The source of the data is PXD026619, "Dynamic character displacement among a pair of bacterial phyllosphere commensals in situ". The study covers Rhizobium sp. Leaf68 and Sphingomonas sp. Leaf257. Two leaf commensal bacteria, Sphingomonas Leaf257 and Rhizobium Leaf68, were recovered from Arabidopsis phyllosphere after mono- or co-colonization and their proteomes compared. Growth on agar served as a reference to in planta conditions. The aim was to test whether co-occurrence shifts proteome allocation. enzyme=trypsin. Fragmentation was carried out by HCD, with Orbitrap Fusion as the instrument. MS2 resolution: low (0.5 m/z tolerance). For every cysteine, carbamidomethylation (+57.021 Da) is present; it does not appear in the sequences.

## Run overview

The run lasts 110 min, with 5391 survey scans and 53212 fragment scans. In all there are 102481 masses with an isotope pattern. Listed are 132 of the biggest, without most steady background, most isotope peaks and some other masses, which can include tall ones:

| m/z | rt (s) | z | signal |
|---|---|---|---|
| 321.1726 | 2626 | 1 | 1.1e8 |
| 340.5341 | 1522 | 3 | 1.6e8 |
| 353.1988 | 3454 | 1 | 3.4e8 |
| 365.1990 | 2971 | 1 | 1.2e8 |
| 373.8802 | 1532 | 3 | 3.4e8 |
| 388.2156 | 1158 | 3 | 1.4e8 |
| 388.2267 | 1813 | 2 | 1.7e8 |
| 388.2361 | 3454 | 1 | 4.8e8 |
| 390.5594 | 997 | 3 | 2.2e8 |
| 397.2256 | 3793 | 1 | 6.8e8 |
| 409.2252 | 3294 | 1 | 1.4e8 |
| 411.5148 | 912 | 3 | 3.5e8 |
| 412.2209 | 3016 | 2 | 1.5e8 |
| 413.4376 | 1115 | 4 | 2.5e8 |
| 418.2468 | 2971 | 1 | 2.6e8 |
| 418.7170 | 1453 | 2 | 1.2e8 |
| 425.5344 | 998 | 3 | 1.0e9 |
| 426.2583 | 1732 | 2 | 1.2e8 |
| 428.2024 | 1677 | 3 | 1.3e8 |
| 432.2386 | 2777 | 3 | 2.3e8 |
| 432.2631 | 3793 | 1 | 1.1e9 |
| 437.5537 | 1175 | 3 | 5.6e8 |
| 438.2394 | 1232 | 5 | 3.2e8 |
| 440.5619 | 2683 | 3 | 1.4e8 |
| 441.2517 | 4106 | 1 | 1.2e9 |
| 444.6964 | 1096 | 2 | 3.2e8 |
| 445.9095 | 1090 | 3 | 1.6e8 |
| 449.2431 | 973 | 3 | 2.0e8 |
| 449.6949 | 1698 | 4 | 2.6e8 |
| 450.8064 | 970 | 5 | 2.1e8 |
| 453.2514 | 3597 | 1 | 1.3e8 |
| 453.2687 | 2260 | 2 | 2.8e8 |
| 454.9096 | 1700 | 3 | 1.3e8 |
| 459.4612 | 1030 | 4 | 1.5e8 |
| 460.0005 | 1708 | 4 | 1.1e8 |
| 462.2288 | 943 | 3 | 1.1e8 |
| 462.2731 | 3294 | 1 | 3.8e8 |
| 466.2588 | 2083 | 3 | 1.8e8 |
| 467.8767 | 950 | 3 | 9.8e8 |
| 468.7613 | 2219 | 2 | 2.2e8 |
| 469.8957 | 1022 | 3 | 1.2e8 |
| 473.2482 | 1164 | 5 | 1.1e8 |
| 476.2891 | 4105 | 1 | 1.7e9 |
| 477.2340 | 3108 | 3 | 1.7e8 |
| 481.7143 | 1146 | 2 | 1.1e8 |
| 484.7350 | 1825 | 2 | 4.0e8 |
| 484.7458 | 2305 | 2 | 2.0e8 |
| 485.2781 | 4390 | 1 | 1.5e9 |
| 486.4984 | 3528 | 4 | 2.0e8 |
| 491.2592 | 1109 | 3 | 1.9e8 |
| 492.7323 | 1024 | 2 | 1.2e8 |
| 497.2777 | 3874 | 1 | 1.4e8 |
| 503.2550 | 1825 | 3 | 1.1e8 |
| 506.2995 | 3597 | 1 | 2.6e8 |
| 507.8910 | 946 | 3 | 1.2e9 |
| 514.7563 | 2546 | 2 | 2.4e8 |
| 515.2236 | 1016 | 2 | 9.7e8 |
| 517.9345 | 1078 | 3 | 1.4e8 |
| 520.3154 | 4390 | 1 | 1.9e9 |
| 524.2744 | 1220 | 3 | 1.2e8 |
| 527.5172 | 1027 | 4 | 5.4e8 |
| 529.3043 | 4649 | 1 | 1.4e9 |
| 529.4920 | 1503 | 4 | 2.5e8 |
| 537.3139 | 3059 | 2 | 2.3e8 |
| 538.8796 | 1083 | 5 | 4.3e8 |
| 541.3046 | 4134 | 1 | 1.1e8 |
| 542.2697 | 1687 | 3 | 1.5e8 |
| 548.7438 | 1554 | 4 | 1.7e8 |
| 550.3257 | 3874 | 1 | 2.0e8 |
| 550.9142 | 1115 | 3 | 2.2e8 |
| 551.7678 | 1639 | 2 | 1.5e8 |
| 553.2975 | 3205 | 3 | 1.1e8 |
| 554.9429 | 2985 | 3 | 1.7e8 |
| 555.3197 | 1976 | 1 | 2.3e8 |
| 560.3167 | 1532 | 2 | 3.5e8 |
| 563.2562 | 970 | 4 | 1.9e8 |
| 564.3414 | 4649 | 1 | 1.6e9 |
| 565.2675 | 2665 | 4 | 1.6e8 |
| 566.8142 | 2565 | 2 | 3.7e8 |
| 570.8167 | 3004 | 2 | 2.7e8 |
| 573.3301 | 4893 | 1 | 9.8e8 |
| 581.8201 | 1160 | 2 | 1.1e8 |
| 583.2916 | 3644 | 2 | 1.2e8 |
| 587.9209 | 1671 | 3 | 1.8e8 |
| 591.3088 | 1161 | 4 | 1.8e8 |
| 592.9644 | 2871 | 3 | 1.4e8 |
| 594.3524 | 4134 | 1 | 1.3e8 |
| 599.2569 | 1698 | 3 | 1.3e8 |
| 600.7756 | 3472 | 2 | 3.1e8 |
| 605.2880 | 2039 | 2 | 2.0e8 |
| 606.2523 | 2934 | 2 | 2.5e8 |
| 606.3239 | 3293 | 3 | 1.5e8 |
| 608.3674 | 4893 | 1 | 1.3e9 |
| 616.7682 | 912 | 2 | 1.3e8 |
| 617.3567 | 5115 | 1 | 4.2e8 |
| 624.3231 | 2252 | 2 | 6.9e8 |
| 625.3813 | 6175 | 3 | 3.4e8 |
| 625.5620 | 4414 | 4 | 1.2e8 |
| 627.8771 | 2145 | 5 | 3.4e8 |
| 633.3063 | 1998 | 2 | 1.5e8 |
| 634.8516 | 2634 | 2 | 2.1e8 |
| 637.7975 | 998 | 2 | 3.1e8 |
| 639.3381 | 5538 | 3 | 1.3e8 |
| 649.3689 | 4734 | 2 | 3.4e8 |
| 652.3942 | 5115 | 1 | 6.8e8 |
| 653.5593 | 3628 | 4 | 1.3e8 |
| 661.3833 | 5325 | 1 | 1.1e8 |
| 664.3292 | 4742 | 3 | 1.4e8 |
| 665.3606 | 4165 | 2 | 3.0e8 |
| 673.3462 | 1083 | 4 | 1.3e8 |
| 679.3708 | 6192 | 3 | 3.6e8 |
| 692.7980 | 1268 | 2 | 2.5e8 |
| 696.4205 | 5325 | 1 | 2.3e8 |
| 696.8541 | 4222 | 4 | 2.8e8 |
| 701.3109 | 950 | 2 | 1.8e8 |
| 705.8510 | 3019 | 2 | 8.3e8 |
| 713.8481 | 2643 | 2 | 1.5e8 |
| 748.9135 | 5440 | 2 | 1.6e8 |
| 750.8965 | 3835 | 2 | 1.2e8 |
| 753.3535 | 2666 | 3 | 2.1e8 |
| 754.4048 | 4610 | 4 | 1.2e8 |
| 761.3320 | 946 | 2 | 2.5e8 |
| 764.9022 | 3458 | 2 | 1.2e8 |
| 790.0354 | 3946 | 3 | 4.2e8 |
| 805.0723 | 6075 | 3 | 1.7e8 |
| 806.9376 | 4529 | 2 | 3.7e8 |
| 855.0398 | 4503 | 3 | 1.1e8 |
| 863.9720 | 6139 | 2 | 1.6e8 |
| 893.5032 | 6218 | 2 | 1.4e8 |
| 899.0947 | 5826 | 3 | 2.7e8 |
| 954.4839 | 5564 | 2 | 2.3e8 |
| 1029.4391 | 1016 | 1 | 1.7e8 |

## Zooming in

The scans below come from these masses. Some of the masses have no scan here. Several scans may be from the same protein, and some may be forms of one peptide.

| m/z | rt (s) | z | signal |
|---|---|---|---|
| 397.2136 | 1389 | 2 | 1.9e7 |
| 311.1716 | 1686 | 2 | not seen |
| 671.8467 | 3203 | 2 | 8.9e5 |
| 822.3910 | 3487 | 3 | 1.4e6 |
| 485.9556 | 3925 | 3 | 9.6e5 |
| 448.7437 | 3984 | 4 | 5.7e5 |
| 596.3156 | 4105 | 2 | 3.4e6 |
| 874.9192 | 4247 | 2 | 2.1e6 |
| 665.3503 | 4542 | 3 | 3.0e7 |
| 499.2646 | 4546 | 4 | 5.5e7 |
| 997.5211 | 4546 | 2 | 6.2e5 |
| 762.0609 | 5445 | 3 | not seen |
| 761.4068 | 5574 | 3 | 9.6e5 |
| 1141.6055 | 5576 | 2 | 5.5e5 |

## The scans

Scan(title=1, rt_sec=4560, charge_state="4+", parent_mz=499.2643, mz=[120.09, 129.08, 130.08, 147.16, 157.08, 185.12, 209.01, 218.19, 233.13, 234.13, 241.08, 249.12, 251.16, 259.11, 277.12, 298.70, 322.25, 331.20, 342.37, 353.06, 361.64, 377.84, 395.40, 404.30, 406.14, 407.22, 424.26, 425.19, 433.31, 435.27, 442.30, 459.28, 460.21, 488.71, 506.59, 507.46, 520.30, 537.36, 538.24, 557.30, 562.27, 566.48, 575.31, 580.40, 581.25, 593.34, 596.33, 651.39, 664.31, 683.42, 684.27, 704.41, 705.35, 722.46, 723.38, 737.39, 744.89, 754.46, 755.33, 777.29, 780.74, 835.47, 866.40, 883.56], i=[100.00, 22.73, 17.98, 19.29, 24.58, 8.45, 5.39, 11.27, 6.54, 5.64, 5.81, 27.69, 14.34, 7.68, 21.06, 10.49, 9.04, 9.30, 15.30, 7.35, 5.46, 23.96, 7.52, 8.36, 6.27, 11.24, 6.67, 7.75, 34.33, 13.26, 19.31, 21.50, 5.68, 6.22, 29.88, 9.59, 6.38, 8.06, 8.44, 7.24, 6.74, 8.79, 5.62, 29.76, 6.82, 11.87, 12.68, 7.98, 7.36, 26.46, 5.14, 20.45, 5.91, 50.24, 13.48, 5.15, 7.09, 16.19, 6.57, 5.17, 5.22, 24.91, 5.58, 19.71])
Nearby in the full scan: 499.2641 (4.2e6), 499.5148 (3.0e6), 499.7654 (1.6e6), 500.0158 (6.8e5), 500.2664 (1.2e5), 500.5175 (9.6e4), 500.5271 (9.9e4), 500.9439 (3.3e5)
Match: ALLHASELFEEASHGALAK [secure]
Source protein: Dihydrolipoyl dehydrogenase (NS319_07810, A0A147HZB8, Sphingomonas sanguinis)
Explained peaks:
ion	m/z
Imm-F	120.09
y1	147.16
a2	157.08
b2	185.12
y2	218.19
y6^2+	298.70
y3	331.20
y7^2+	342.37
y8^2+	377.84
y9-18^2+	433.31
b4	435.27
y9^2+ or y5-17	442.30
y5	459.28
y5 isotope	460.21
y16^3+	566.48
b6-18	575.31
y11^2+	580.40
b6	593.34
y6	596.33
y7	683.42
y7 isotope	684.27
b7-18	704.41
b7-18 isotope	705.35
b7	722.46
b7 isotope	723.38
y8-17	737.39
y14^2+	744.89
y8	754.46
y8 isotope	755.33
b8	835.47
y9	883.56

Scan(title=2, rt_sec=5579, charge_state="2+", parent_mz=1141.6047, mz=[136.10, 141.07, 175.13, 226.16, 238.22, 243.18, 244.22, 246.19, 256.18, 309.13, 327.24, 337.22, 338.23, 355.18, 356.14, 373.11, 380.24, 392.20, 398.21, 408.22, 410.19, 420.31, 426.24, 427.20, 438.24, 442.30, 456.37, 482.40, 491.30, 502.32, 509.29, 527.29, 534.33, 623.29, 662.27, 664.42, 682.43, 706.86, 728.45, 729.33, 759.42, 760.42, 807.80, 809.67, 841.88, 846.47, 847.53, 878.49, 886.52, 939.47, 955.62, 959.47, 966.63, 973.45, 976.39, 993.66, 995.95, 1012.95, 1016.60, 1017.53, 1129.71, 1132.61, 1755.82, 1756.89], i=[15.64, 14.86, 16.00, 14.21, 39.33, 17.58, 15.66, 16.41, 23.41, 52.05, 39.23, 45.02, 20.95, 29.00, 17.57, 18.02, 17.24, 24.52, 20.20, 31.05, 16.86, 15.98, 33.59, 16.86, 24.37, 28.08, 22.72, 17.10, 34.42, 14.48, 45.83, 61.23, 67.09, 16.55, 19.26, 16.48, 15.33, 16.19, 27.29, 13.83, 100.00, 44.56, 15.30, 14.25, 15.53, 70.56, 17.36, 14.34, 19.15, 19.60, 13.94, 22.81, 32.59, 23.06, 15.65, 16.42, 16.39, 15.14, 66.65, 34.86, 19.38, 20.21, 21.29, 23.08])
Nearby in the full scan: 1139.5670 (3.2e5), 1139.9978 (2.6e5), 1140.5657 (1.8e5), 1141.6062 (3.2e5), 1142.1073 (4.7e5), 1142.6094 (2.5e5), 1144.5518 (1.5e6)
Match: APGTVTPEEALSLGLSPGAPVYR [secure]
Source protein: GntR family transcriptional regulator (N4G62_05675, A0ABU5LP82, Sphingomonas sanguinis)
Explained peaks:
ion	m/z
Imm-Y	136.10
a2	141.07
y1	175.13
b3	226.16
b4-18	309.13
b4	327.24
y2	338.23
a5	398.21
b5-18	408.22
y3-17	420.31
b5	426.24
b6-18	509.29
b6	527.29
y4	534.33
y6	662.27
y7	759.42
y7 isotope	760.42
y8	846.47
y8 isotope	847.53
y17^2+	878.49
y9	959.47
y10	1016.60
y10 isotope	1017.53
y11	1129.71
parent-18^2+	1132.61
y17	1755.82
y17 isotope	1756.89

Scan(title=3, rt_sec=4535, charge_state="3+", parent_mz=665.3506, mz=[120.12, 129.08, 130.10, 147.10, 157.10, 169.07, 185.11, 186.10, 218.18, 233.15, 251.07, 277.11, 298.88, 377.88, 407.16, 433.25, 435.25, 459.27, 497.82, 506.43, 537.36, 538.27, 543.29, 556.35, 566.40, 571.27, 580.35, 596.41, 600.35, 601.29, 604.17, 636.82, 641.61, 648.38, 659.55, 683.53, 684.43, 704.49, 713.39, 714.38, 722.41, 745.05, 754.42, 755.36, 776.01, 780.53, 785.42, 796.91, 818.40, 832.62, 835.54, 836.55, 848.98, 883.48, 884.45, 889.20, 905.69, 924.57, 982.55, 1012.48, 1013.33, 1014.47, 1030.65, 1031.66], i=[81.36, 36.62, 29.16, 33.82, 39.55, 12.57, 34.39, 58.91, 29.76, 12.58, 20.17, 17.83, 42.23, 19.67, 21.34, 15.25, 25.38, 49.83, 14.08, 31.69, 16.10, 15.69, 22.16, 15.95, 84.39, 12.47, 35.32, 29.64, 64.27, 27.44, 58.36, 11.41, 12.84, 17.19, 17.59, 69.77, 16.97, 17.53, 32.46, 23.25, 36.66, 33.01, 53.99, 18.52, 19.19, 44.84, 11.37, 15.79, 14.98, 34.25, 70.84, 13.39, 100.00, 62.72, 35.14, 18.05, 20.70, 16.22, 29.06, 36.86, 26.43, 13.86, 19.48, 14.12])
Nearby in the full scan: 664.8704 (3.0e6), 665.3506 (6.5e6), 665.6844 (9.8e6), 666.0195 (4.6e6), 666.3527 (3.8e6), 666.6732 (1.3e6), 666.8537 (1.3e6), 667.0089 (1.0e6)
The same neutral mass as scan 1, at another charge and at about the same time. Recurring here: that scan's y6^2+, y7, y8, y8^2+, y9, y11^2+, y14^2+ and y16^3+.
Match: ALLHASELFEEASHGALAK [secure]
Source protein: Dihydrolipoyl dehydrogenase (NS319_07810, A0A147HZB8, Sphingomonas sanguinis)
Explained peaks:
ion	m/z
Imm-F	120.12
y1-18	129.08
y1	147.10
a2	157.10
b2	185.11
y2	218.18
y6^2+	298.88
y8^2+	377.88
y9-18^2+	433.25
b4	435.25
y5	459.27
y10-18^2+	497.82
b5 or y10^2+	506.43
b10^2+	556.35
y16^3+	566.40
y11-18^2+	571.27
y11^2+	580.35
y6	596.41
y17^3+	604.17
y12^2+	636.82
parent-18^3+	659.55
y7	683.53
y7 isotope	684.43
b7	722.41
y14^2+	745.05
y8	754.42
y8 isotope	755.36
y15^2+	780.53
b15^2+	796.91
b16^2+	832.62
b8	835.54
b8 isotope	836.55
y16^2+	848.98
y9	883.48
y9 isotope	884.45
b17^2+	889.20
y17^2+	905.69
b18^2+	924.57
b9	982.55
y10	1012.48
y10 isotope	1013.33

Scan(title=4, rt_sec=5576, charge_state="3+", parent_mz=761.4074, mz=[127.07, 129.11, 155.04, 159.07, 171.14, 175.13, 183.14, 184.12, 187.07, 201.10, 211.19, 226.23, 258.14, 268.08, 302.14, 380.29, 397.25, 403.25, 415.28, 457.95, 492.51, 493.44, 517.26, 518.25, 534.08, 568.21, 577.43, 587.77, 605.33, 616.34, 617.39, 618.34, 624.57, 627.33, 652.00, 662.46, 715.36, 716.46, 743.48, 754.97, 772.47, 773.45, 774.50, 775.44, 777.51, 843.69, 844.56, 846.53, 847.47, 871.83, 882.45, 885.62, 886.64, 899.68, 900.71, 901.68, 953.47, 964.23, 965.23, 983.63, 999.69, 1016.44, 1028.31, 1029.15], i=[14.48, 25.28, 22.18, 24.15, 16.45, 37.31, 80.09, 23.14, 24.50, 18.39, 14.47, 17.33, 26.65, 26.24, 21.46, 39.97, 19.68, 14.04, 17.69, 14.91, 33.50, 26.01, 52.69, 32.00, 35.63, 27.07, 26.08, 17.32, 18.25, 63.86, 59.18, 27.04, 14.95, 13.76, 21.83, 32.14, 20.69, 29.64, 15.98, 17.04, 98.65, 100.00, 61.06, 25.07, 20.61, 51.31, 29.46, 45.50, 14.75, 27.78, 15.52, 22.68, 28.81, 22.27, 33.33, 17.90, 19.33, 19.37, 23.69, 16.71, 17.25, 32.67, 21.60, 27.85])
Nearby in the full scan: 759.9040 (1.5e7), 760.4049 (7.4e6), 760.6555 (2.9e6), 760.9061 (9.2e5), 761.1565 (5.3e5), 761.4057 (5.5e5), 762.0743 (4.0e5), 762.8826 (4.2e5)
Same neutral mass as scan 2, in a different charge state and at about the same time. The peaks in common include that scan's b3, y1, y8 and y10.
Match: APGTVTPEEALSLGLSPGAPVYR [secure]
Source protein: GntR family transcriptional regulator (N4G62_05675, A0ABU5LP82, Sphingomonas sanguinis)
Explained peaks:
ion	m/z
y1	175.13
b3	226.23
y7^2+	380.29
b11^2+ or y4	534.08
b12^2+	577.43
y5	605.33
y6 or b14^2+	662.46
y8	846.53
y8 isotope	847.47
b9	882.45
b10	953.47
b21-18^2+	964.23
y10	1016.44
y20^2+	1029.15

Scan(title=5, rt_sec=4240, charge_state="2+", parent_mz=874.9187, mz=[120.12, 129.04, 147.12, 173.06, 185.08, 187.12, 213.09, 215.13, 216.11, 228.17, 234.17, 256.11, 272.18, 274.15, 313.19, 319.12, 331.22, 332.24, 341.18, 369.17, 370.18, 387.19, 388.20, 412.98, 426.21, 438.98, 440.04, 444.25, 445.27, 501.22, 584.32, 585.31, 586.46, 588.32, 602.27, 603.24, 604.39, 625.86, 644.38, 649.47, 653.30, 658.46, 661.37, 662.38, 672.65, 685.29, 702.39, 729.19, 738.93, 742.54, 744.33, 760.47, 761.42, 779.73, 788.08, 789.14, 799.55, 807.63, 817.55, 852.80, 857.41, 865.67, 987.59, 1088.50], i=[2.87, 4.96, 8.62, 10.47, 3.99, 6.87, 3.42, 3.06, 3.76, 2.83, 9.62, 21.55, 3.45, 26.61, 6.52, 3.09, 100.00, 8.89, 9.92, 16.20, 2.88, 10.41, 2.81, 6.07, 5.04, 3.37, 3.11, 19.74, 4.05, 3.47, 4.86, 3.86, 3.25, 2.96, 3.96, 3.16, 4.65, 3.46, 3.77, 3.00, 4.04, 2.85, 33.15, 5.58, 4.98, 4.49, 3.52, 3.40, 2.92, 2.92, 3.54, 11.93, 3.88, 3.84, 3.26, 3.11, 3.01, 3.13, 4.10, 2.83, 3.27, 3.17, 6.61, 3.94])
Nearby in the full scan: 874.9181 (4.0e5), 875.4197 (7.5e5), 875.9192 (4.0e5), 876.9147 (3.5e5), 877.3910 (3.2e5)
Match: [Carbamyl]-ETLGGTCLNVGCIPSK [probable]
Source protein: Dihydrolipoyl dehydrogenase (NS319_07810, A0A147HZB8, Sphingomonas sanguinis)
Explained peaks:
ion	m/z
y1	147.12
b1	173.06
y2-18	216.11
y2	234.17
b2-18	256.11
b2	274.15
y3-18	313.19
y3	331.22
b3-18	369.17
b3-18 isotope	370.18
b3	387.19
b3 isotope	388.20
b4 or y4	444.25
b5	501.22
b6-18	584.32
b6	602.27
y5	604.39
y6	661.37
y6 isotope	662.38
b7-18	744.33
y7	760.47
y7 isotope	761.42
y9	987.59
b10	1088.50

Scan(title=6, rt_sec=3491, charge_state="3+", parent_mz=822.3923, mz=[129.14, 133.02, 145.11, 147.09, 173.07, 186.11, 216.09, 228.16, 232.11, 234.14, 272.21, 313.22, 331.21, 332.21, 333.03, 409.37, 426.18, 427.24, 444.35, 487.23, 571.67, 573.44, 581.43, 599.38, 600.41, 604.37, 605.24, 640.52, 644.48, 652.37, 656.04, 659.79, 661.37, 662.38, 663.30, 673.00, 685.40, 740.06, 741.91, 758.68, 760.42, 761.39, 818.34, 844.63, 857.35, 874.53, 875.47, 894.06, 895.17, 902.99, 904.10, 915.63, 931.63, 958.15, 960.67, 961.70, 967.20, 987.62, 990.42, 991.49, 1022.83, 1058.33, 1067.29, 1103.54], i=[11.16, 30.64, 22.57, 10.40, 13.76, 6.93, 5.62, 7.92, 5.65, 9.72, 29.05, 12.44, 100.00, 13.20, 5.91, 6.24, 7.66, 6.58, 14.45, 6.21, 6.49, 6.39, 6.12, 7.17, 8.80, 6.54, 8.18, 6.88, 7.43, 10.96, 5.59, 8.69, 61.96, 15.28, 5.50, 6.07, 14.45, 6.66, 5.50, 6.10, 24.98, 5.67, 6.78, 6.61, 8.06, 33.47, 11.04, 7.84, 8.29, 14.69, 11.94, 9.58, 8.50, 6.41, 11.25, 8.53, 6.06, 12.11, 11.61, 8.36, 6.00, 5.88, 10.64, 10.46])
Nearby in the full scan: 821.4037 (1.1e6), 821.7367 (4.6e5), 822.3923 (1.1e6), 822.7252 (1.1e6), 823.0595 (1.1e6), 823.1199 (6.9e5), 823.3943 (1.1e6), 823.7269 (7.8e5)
Relative to scan 5, the neutral mass is about 716.33 Da heavier. Shared peaks include scan 5's y1, y2, y3, y5, y6, y7 and y9. Moved by the same mass: scan 5's b2 to 990.42 (b9 here), b3 to 1103.54 (b10 here).
Match: TACAEARETLGGTCLNVGCIPSK [secure]
Source protein: Dihydrolipoyl dehydrogenase (NS319_07810, A0A147HZB8, Sphingomonas sanguinis)
Explained peaks:
ion	m/z
y1-18	129.14
a2	145.11
y1	147.09
b2	173.07
y2-18	216.09
y2	234.14
y3-18	313.22
y3	331.21
y4	444.35
b12-18^2+	600.41
y5	604.37
b13^2+	659.79
y6	661.37
y6 isotope	662.38
y13-18^2+	673.00
b14^2+	740.06
y7	760.42
y7 isotope	761.39
y8-17	857.35
y8	874.53
y8 isotope	875.47
b17-18^2+	894.06
b17^2+	902.99
y17^2+ or b18^2+	931.63
y18-18^2+	958.15
y18^2+	967.20
y9	987.62
b9	990.42
b9 isotope	991.49
y20^2+	1067.29
b10	1103.54

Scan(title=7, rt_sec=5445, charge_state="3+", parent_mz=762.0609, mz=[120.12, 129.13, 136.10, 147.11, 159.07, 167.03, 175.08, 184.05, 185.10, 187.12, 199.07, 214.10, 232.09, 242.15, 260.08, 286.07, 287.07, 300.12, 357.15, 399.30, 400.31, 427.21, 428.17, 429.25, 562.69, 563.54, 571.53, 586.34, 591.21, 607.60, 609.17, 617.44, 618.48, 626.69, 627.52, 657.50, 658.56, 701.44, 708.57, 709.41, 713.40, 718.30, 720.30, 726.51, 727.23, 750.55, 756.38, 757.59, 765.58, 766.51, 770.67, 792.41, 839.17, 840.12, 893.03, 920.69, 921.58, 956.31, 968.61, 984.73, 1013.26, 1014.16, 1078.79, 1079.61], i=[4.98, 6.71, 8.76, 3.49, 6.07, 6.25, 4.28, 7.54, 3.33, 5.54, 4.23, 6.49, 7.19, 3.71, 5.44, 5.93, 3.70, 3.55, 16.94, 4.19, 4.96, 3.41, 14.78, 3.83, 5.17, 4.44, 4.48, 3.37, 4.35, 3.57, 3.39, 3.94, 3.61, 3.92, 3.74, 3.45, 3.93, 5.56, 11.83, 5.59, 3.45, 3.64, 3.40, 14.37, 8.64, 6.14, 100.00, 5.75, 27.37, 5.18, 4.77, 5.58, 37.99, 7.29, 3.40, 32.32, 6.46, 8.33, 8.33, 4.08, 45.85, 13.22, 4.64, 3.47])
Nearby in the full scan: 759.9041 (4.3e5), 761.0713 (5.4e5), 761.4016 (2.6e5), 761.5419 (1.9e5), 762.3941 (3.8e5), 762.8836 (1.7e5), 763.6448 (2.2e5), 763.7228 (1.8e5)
Match: QMGGAYFNYQRPTLAGLLAGR [secure]
Source protein: Copper resistance system multicopper oxidase (HKX05_16190, A0A7Y7QYL1, Sphingomonas sanguinis)
Explained peaks:
ion	m/z
Imm-F	120.12
Imm-Y	136.10
y1	175.08
b2-18	242.15
b2	260.08
b3-17	300.12
b4-17	357.15
b5-17	428.17
b5-17 isotope	429.25
y6	586.34
b6-17	591.21
y7	657.50
y13^2+	708.57
a7	727.23
parent-18^3+	756.38
y14^2+	765.58
y8	770.67
y15^2+	839.17
y16^2+	920.69
y17^2+	956.31
y10	968.61
y18^2+	984.73
y19^2+	1013.26
y20^2+	1078.79

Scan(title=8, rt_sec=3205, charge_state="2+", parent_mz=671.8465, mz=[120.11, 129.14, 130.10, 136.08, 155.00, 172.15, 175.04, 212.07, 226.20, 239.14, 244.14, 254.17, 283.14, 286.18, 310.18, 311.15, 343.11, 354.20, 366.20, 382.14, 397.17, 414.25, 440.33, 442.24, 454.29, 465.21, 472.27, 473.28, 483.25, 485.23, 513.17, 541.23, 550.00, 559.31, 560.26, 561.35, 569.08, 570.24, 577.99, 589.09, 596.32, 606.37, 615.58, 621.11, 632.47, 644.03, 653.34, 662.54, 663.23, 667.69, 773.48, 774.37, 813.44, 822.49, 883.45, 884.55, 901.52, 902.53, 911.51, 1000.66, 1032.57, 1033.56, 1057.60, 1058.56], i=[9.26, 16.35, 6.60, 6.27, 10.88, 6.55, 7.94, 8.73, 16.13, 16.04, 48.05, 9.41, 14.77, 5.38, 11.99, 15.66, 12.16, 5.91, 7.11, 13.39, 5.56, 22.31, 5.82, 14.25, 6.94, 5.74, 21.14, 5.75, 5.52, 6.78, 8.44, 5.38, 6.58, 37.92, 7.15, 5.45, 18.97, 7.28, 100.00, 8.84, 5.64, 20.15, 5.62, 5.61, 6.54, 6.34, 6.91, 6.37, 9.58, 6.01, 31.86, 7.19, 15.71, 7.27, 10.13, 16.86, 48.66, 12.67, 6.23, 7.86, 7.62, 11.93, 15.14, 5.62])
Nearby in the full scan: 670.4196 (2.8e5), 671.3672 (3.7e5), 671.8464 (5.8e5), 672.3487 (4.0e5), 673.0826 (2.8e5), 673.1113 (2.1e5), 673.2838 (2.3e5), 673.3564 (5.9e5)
Match: MGPGVQTISPMPK [secure]
Source protein: Copper resistance system multicopper oxidase (HKX05_16190, A0A7Y7QYL1, Sphingomonas sanguinis)
Explained peaks:
ion	m/z
y1-18	129.14
y2-18	226.20
y2	244.14
b3	286.18
b4	343.11
a5	414.25
b5	442.24
y4-18	454.29
y4	472.27
y4 isotope	473.28
y5-18	541.23
y5	559.31
y5 isotope	560.26
b6	570.24
y11^2+	577.99
y12^2+	606.37
b7-18	653.34
y7	773.48
y7 isotope	774.37
y8-18	883.45
y8-17	884.55
y8	901.52
y8 isotope	902.53
y9	1000.66
y10	1057.60
y10 isotope	1058.56

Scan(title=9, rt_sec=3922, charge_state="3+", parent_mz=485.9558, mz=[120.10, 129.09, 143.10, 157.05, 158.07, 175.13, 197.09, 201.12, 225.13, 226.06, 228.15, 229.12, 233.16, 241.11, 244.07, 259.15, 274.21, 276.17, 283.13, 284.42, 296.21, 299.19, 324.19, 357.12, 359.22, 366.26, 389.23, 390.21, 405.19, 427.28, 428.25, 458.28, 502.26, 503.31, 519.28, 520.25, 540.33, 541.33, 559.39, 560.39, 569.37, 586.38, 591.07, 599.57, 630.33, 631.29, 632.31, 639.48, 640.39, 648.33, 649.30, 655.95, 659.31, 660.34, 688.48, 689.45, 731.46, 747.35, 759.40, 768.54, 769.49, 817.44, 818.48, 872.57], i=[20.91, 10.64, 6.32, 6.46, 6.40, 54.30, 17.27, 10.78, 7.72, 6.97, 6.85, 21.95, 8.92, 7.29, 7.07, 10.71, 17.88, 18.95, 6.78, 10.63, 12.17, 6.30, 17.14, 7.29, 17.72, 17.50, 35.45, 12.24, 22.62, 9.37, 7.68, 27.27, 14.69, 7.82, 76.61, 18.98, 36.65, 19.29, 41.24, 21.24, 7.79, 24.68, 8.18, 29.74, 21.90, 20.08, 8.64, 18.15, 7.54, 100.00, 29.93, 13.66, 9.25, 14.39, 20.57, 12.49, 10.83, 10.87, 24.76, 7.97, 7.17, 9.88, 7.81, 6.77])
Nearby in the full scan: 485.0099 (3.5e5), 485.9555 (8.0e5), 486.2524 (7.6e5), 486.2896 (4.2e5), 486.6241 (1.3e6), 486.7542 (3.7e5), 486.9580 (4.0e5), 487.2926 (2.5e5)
Match: KAIGGLVEEGLLTR [secure]
Source protein: GntR family transcriptional regulator (N4G62_05675, A0ABU5LP82, Sphingomonas sanguinis)
Explained peaks:
ion	m/z
y1	175.13
y2-17	259.15
y2	276.17
b3-17	296.21
y3	389.23
y3 isotope	390.21
b5	427.28
y4	502.26
b6	540.33
y5	559.39
b12^2+	591.07
b7	639.48
b7 isotope	640.39
y6	688.48
b8	768.54
y7	817.44

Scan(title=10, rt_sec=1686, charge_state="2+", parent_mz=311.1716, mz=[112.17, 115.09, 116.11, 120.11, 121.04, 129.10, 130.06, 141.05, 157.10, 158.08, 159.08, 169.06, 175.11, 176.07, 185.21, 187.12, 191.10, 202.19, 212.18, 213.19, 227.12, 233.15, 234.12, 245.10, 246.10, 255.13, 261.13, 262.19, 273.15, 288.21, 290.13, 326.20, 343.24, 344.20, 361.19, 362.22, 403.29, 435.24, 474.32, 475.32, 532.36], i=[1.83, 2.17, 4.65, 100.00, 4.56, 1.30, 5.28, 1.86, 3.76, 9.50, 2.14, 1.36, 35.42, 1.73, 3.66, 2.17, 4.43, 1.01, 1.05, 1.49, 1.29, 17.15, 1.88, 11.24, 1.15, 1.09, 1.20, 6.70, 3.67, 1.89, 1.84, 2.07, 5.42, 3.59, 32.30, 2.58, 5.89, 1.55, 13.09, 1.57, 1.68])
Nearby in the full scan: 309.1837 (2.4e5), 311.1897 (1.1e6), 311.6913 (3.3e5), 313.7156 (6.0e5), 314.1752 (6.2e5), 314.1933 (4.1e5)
Match: no peptide assigned

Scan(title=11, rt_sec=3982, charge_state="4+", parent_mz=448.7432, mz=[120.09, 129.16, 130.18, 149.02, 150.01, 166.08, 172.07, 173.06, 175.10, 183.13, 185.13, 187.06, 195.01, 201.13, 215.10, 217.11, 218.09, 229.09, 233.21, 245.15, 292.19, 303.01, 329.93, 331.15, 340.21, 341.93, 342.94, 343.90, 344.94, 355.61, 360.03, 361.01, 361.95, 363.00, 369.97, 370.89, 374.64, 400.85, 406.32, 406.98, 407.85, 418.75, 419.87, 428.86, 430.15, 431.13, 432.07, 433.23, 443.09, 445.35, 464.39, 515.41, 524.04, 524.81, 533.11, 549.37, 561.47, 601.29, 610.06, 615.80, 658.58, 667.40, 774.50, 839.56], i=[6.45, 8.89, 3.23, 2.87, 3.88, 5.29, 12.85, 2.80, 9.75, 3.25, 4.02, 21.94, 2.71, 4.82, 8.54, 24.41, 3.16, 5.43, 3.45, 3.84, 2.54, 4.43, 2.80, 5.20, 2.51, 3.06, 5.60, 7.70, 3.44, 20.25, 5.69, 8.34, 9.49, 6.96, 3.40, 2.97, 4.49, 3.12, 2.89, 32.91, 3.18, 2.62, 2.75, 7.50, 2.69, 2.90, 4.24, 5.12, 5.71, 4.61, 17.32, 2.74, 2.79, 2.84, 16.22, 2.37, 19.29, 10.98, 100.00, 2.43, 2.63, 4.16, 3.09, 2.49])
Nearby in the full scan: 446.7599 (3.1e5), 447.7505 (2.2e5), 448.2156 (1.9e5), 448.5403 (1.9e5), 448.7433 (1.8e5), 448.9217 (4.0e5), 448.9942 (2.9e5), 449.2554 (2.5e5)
Match: MLDVDPGHAGLLIERR [secure]
Source protein: GntR family transcriptional regulator (N4G62_05675, A0ABU5LP82, Sphingomonas sanguinis)
Explained peaks:
ion	m/z
y1	175.10
a2	217.11
b2	245.15
y2	331.15
y9^3+	355.61
b3	360.03
y11^3+	406.98
y8^2+	464.39
y9^2+	533.11
y10^2+	561.47
y11^2+	610.06
y14^2+	774.50

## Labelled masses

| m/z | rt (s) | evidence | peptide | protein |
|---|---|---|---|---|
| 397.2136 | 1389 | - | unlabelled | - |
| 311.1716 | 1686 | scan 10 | unlabelled | - |
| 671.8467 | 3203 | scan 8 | MGPGVQTISPMPK | Copper resistance system multicopper oxidase (A0A7Y7QYL1) |
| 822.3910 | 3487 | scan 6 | TACAEARETLGGTCLNVGCIPSK | Dihydrolipoyl dehydrogenase (A0A147HZB8) |
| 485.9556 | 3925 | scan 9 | KAIGGLVEEGLLTR | GntR family transcriptional regulator (A0ABU5LP82) |
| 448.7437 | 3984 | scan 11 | MLDVDPGHAGLLIERR | GntR family transcriptional regulator (A0ABU5LP82) |
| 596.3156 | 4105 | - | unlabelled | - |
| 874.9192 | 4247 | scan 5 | [Carbamyl]-ETLGGTCLNVGCIPSK | Dihydrolipoyl dehydrogenase (A0A147HZB8) |
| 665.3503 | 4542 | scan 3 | ALLHASELFEEASHGALAK | Dihydrolipoyl dehydrogenase (A0A147HZB8) |
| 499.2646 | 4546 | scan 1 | ALLHASELFEEASHGALAK | Dihydrolipoyl dehydrogenase (A0A147HZB8) |
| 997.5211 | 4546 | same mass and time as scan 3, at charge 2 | ALLHASELFEEASHGALAK | Dihydrolipoyl dehydrogenase (A0A147HZB8) |
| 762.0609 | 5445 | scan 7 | QMGGAYFNYQRPTLAGLLAGR | Copper resistance system multicopper oxidase (A0A7Y7QYL1) |
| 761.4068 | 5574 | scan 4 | APGTVTPEEALSLGLSPGAPVYR | GntR family transcriptional regulator (A0ABU5LP82) |
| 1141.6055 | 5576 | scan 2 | APGTVTPEEALSLGLSPGAPVYR | GntR family transcriptional regulator (A0ABU5LP82) |

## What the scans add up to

- Scans 1, 3, 5 and 6: 3 peptides of Dihydrolipoyl dehydrogenase (NS319_07810, A0A147HZB8, Sphingomonas sanguinis). These scans cover residues 31-72 of its 464 residues.
- Scans 2, 4, 9 and 11: 3 peptides of GntR family transcriptional regulator (N4G62_05675, A0ABU5LP82, Sphingomonas sanguinis). These scans cover residues 60-73, 114-136 and 200-215 of its 245 residues.
- Scans 7 and 8: 2 peptides of Copper resistance system multicopper oxidase (HKX05_16190, A0A7Y7QYL1, Sphingomonas sanguinis). These scans cover residues 197-217 and 506-518 of its 677 residues.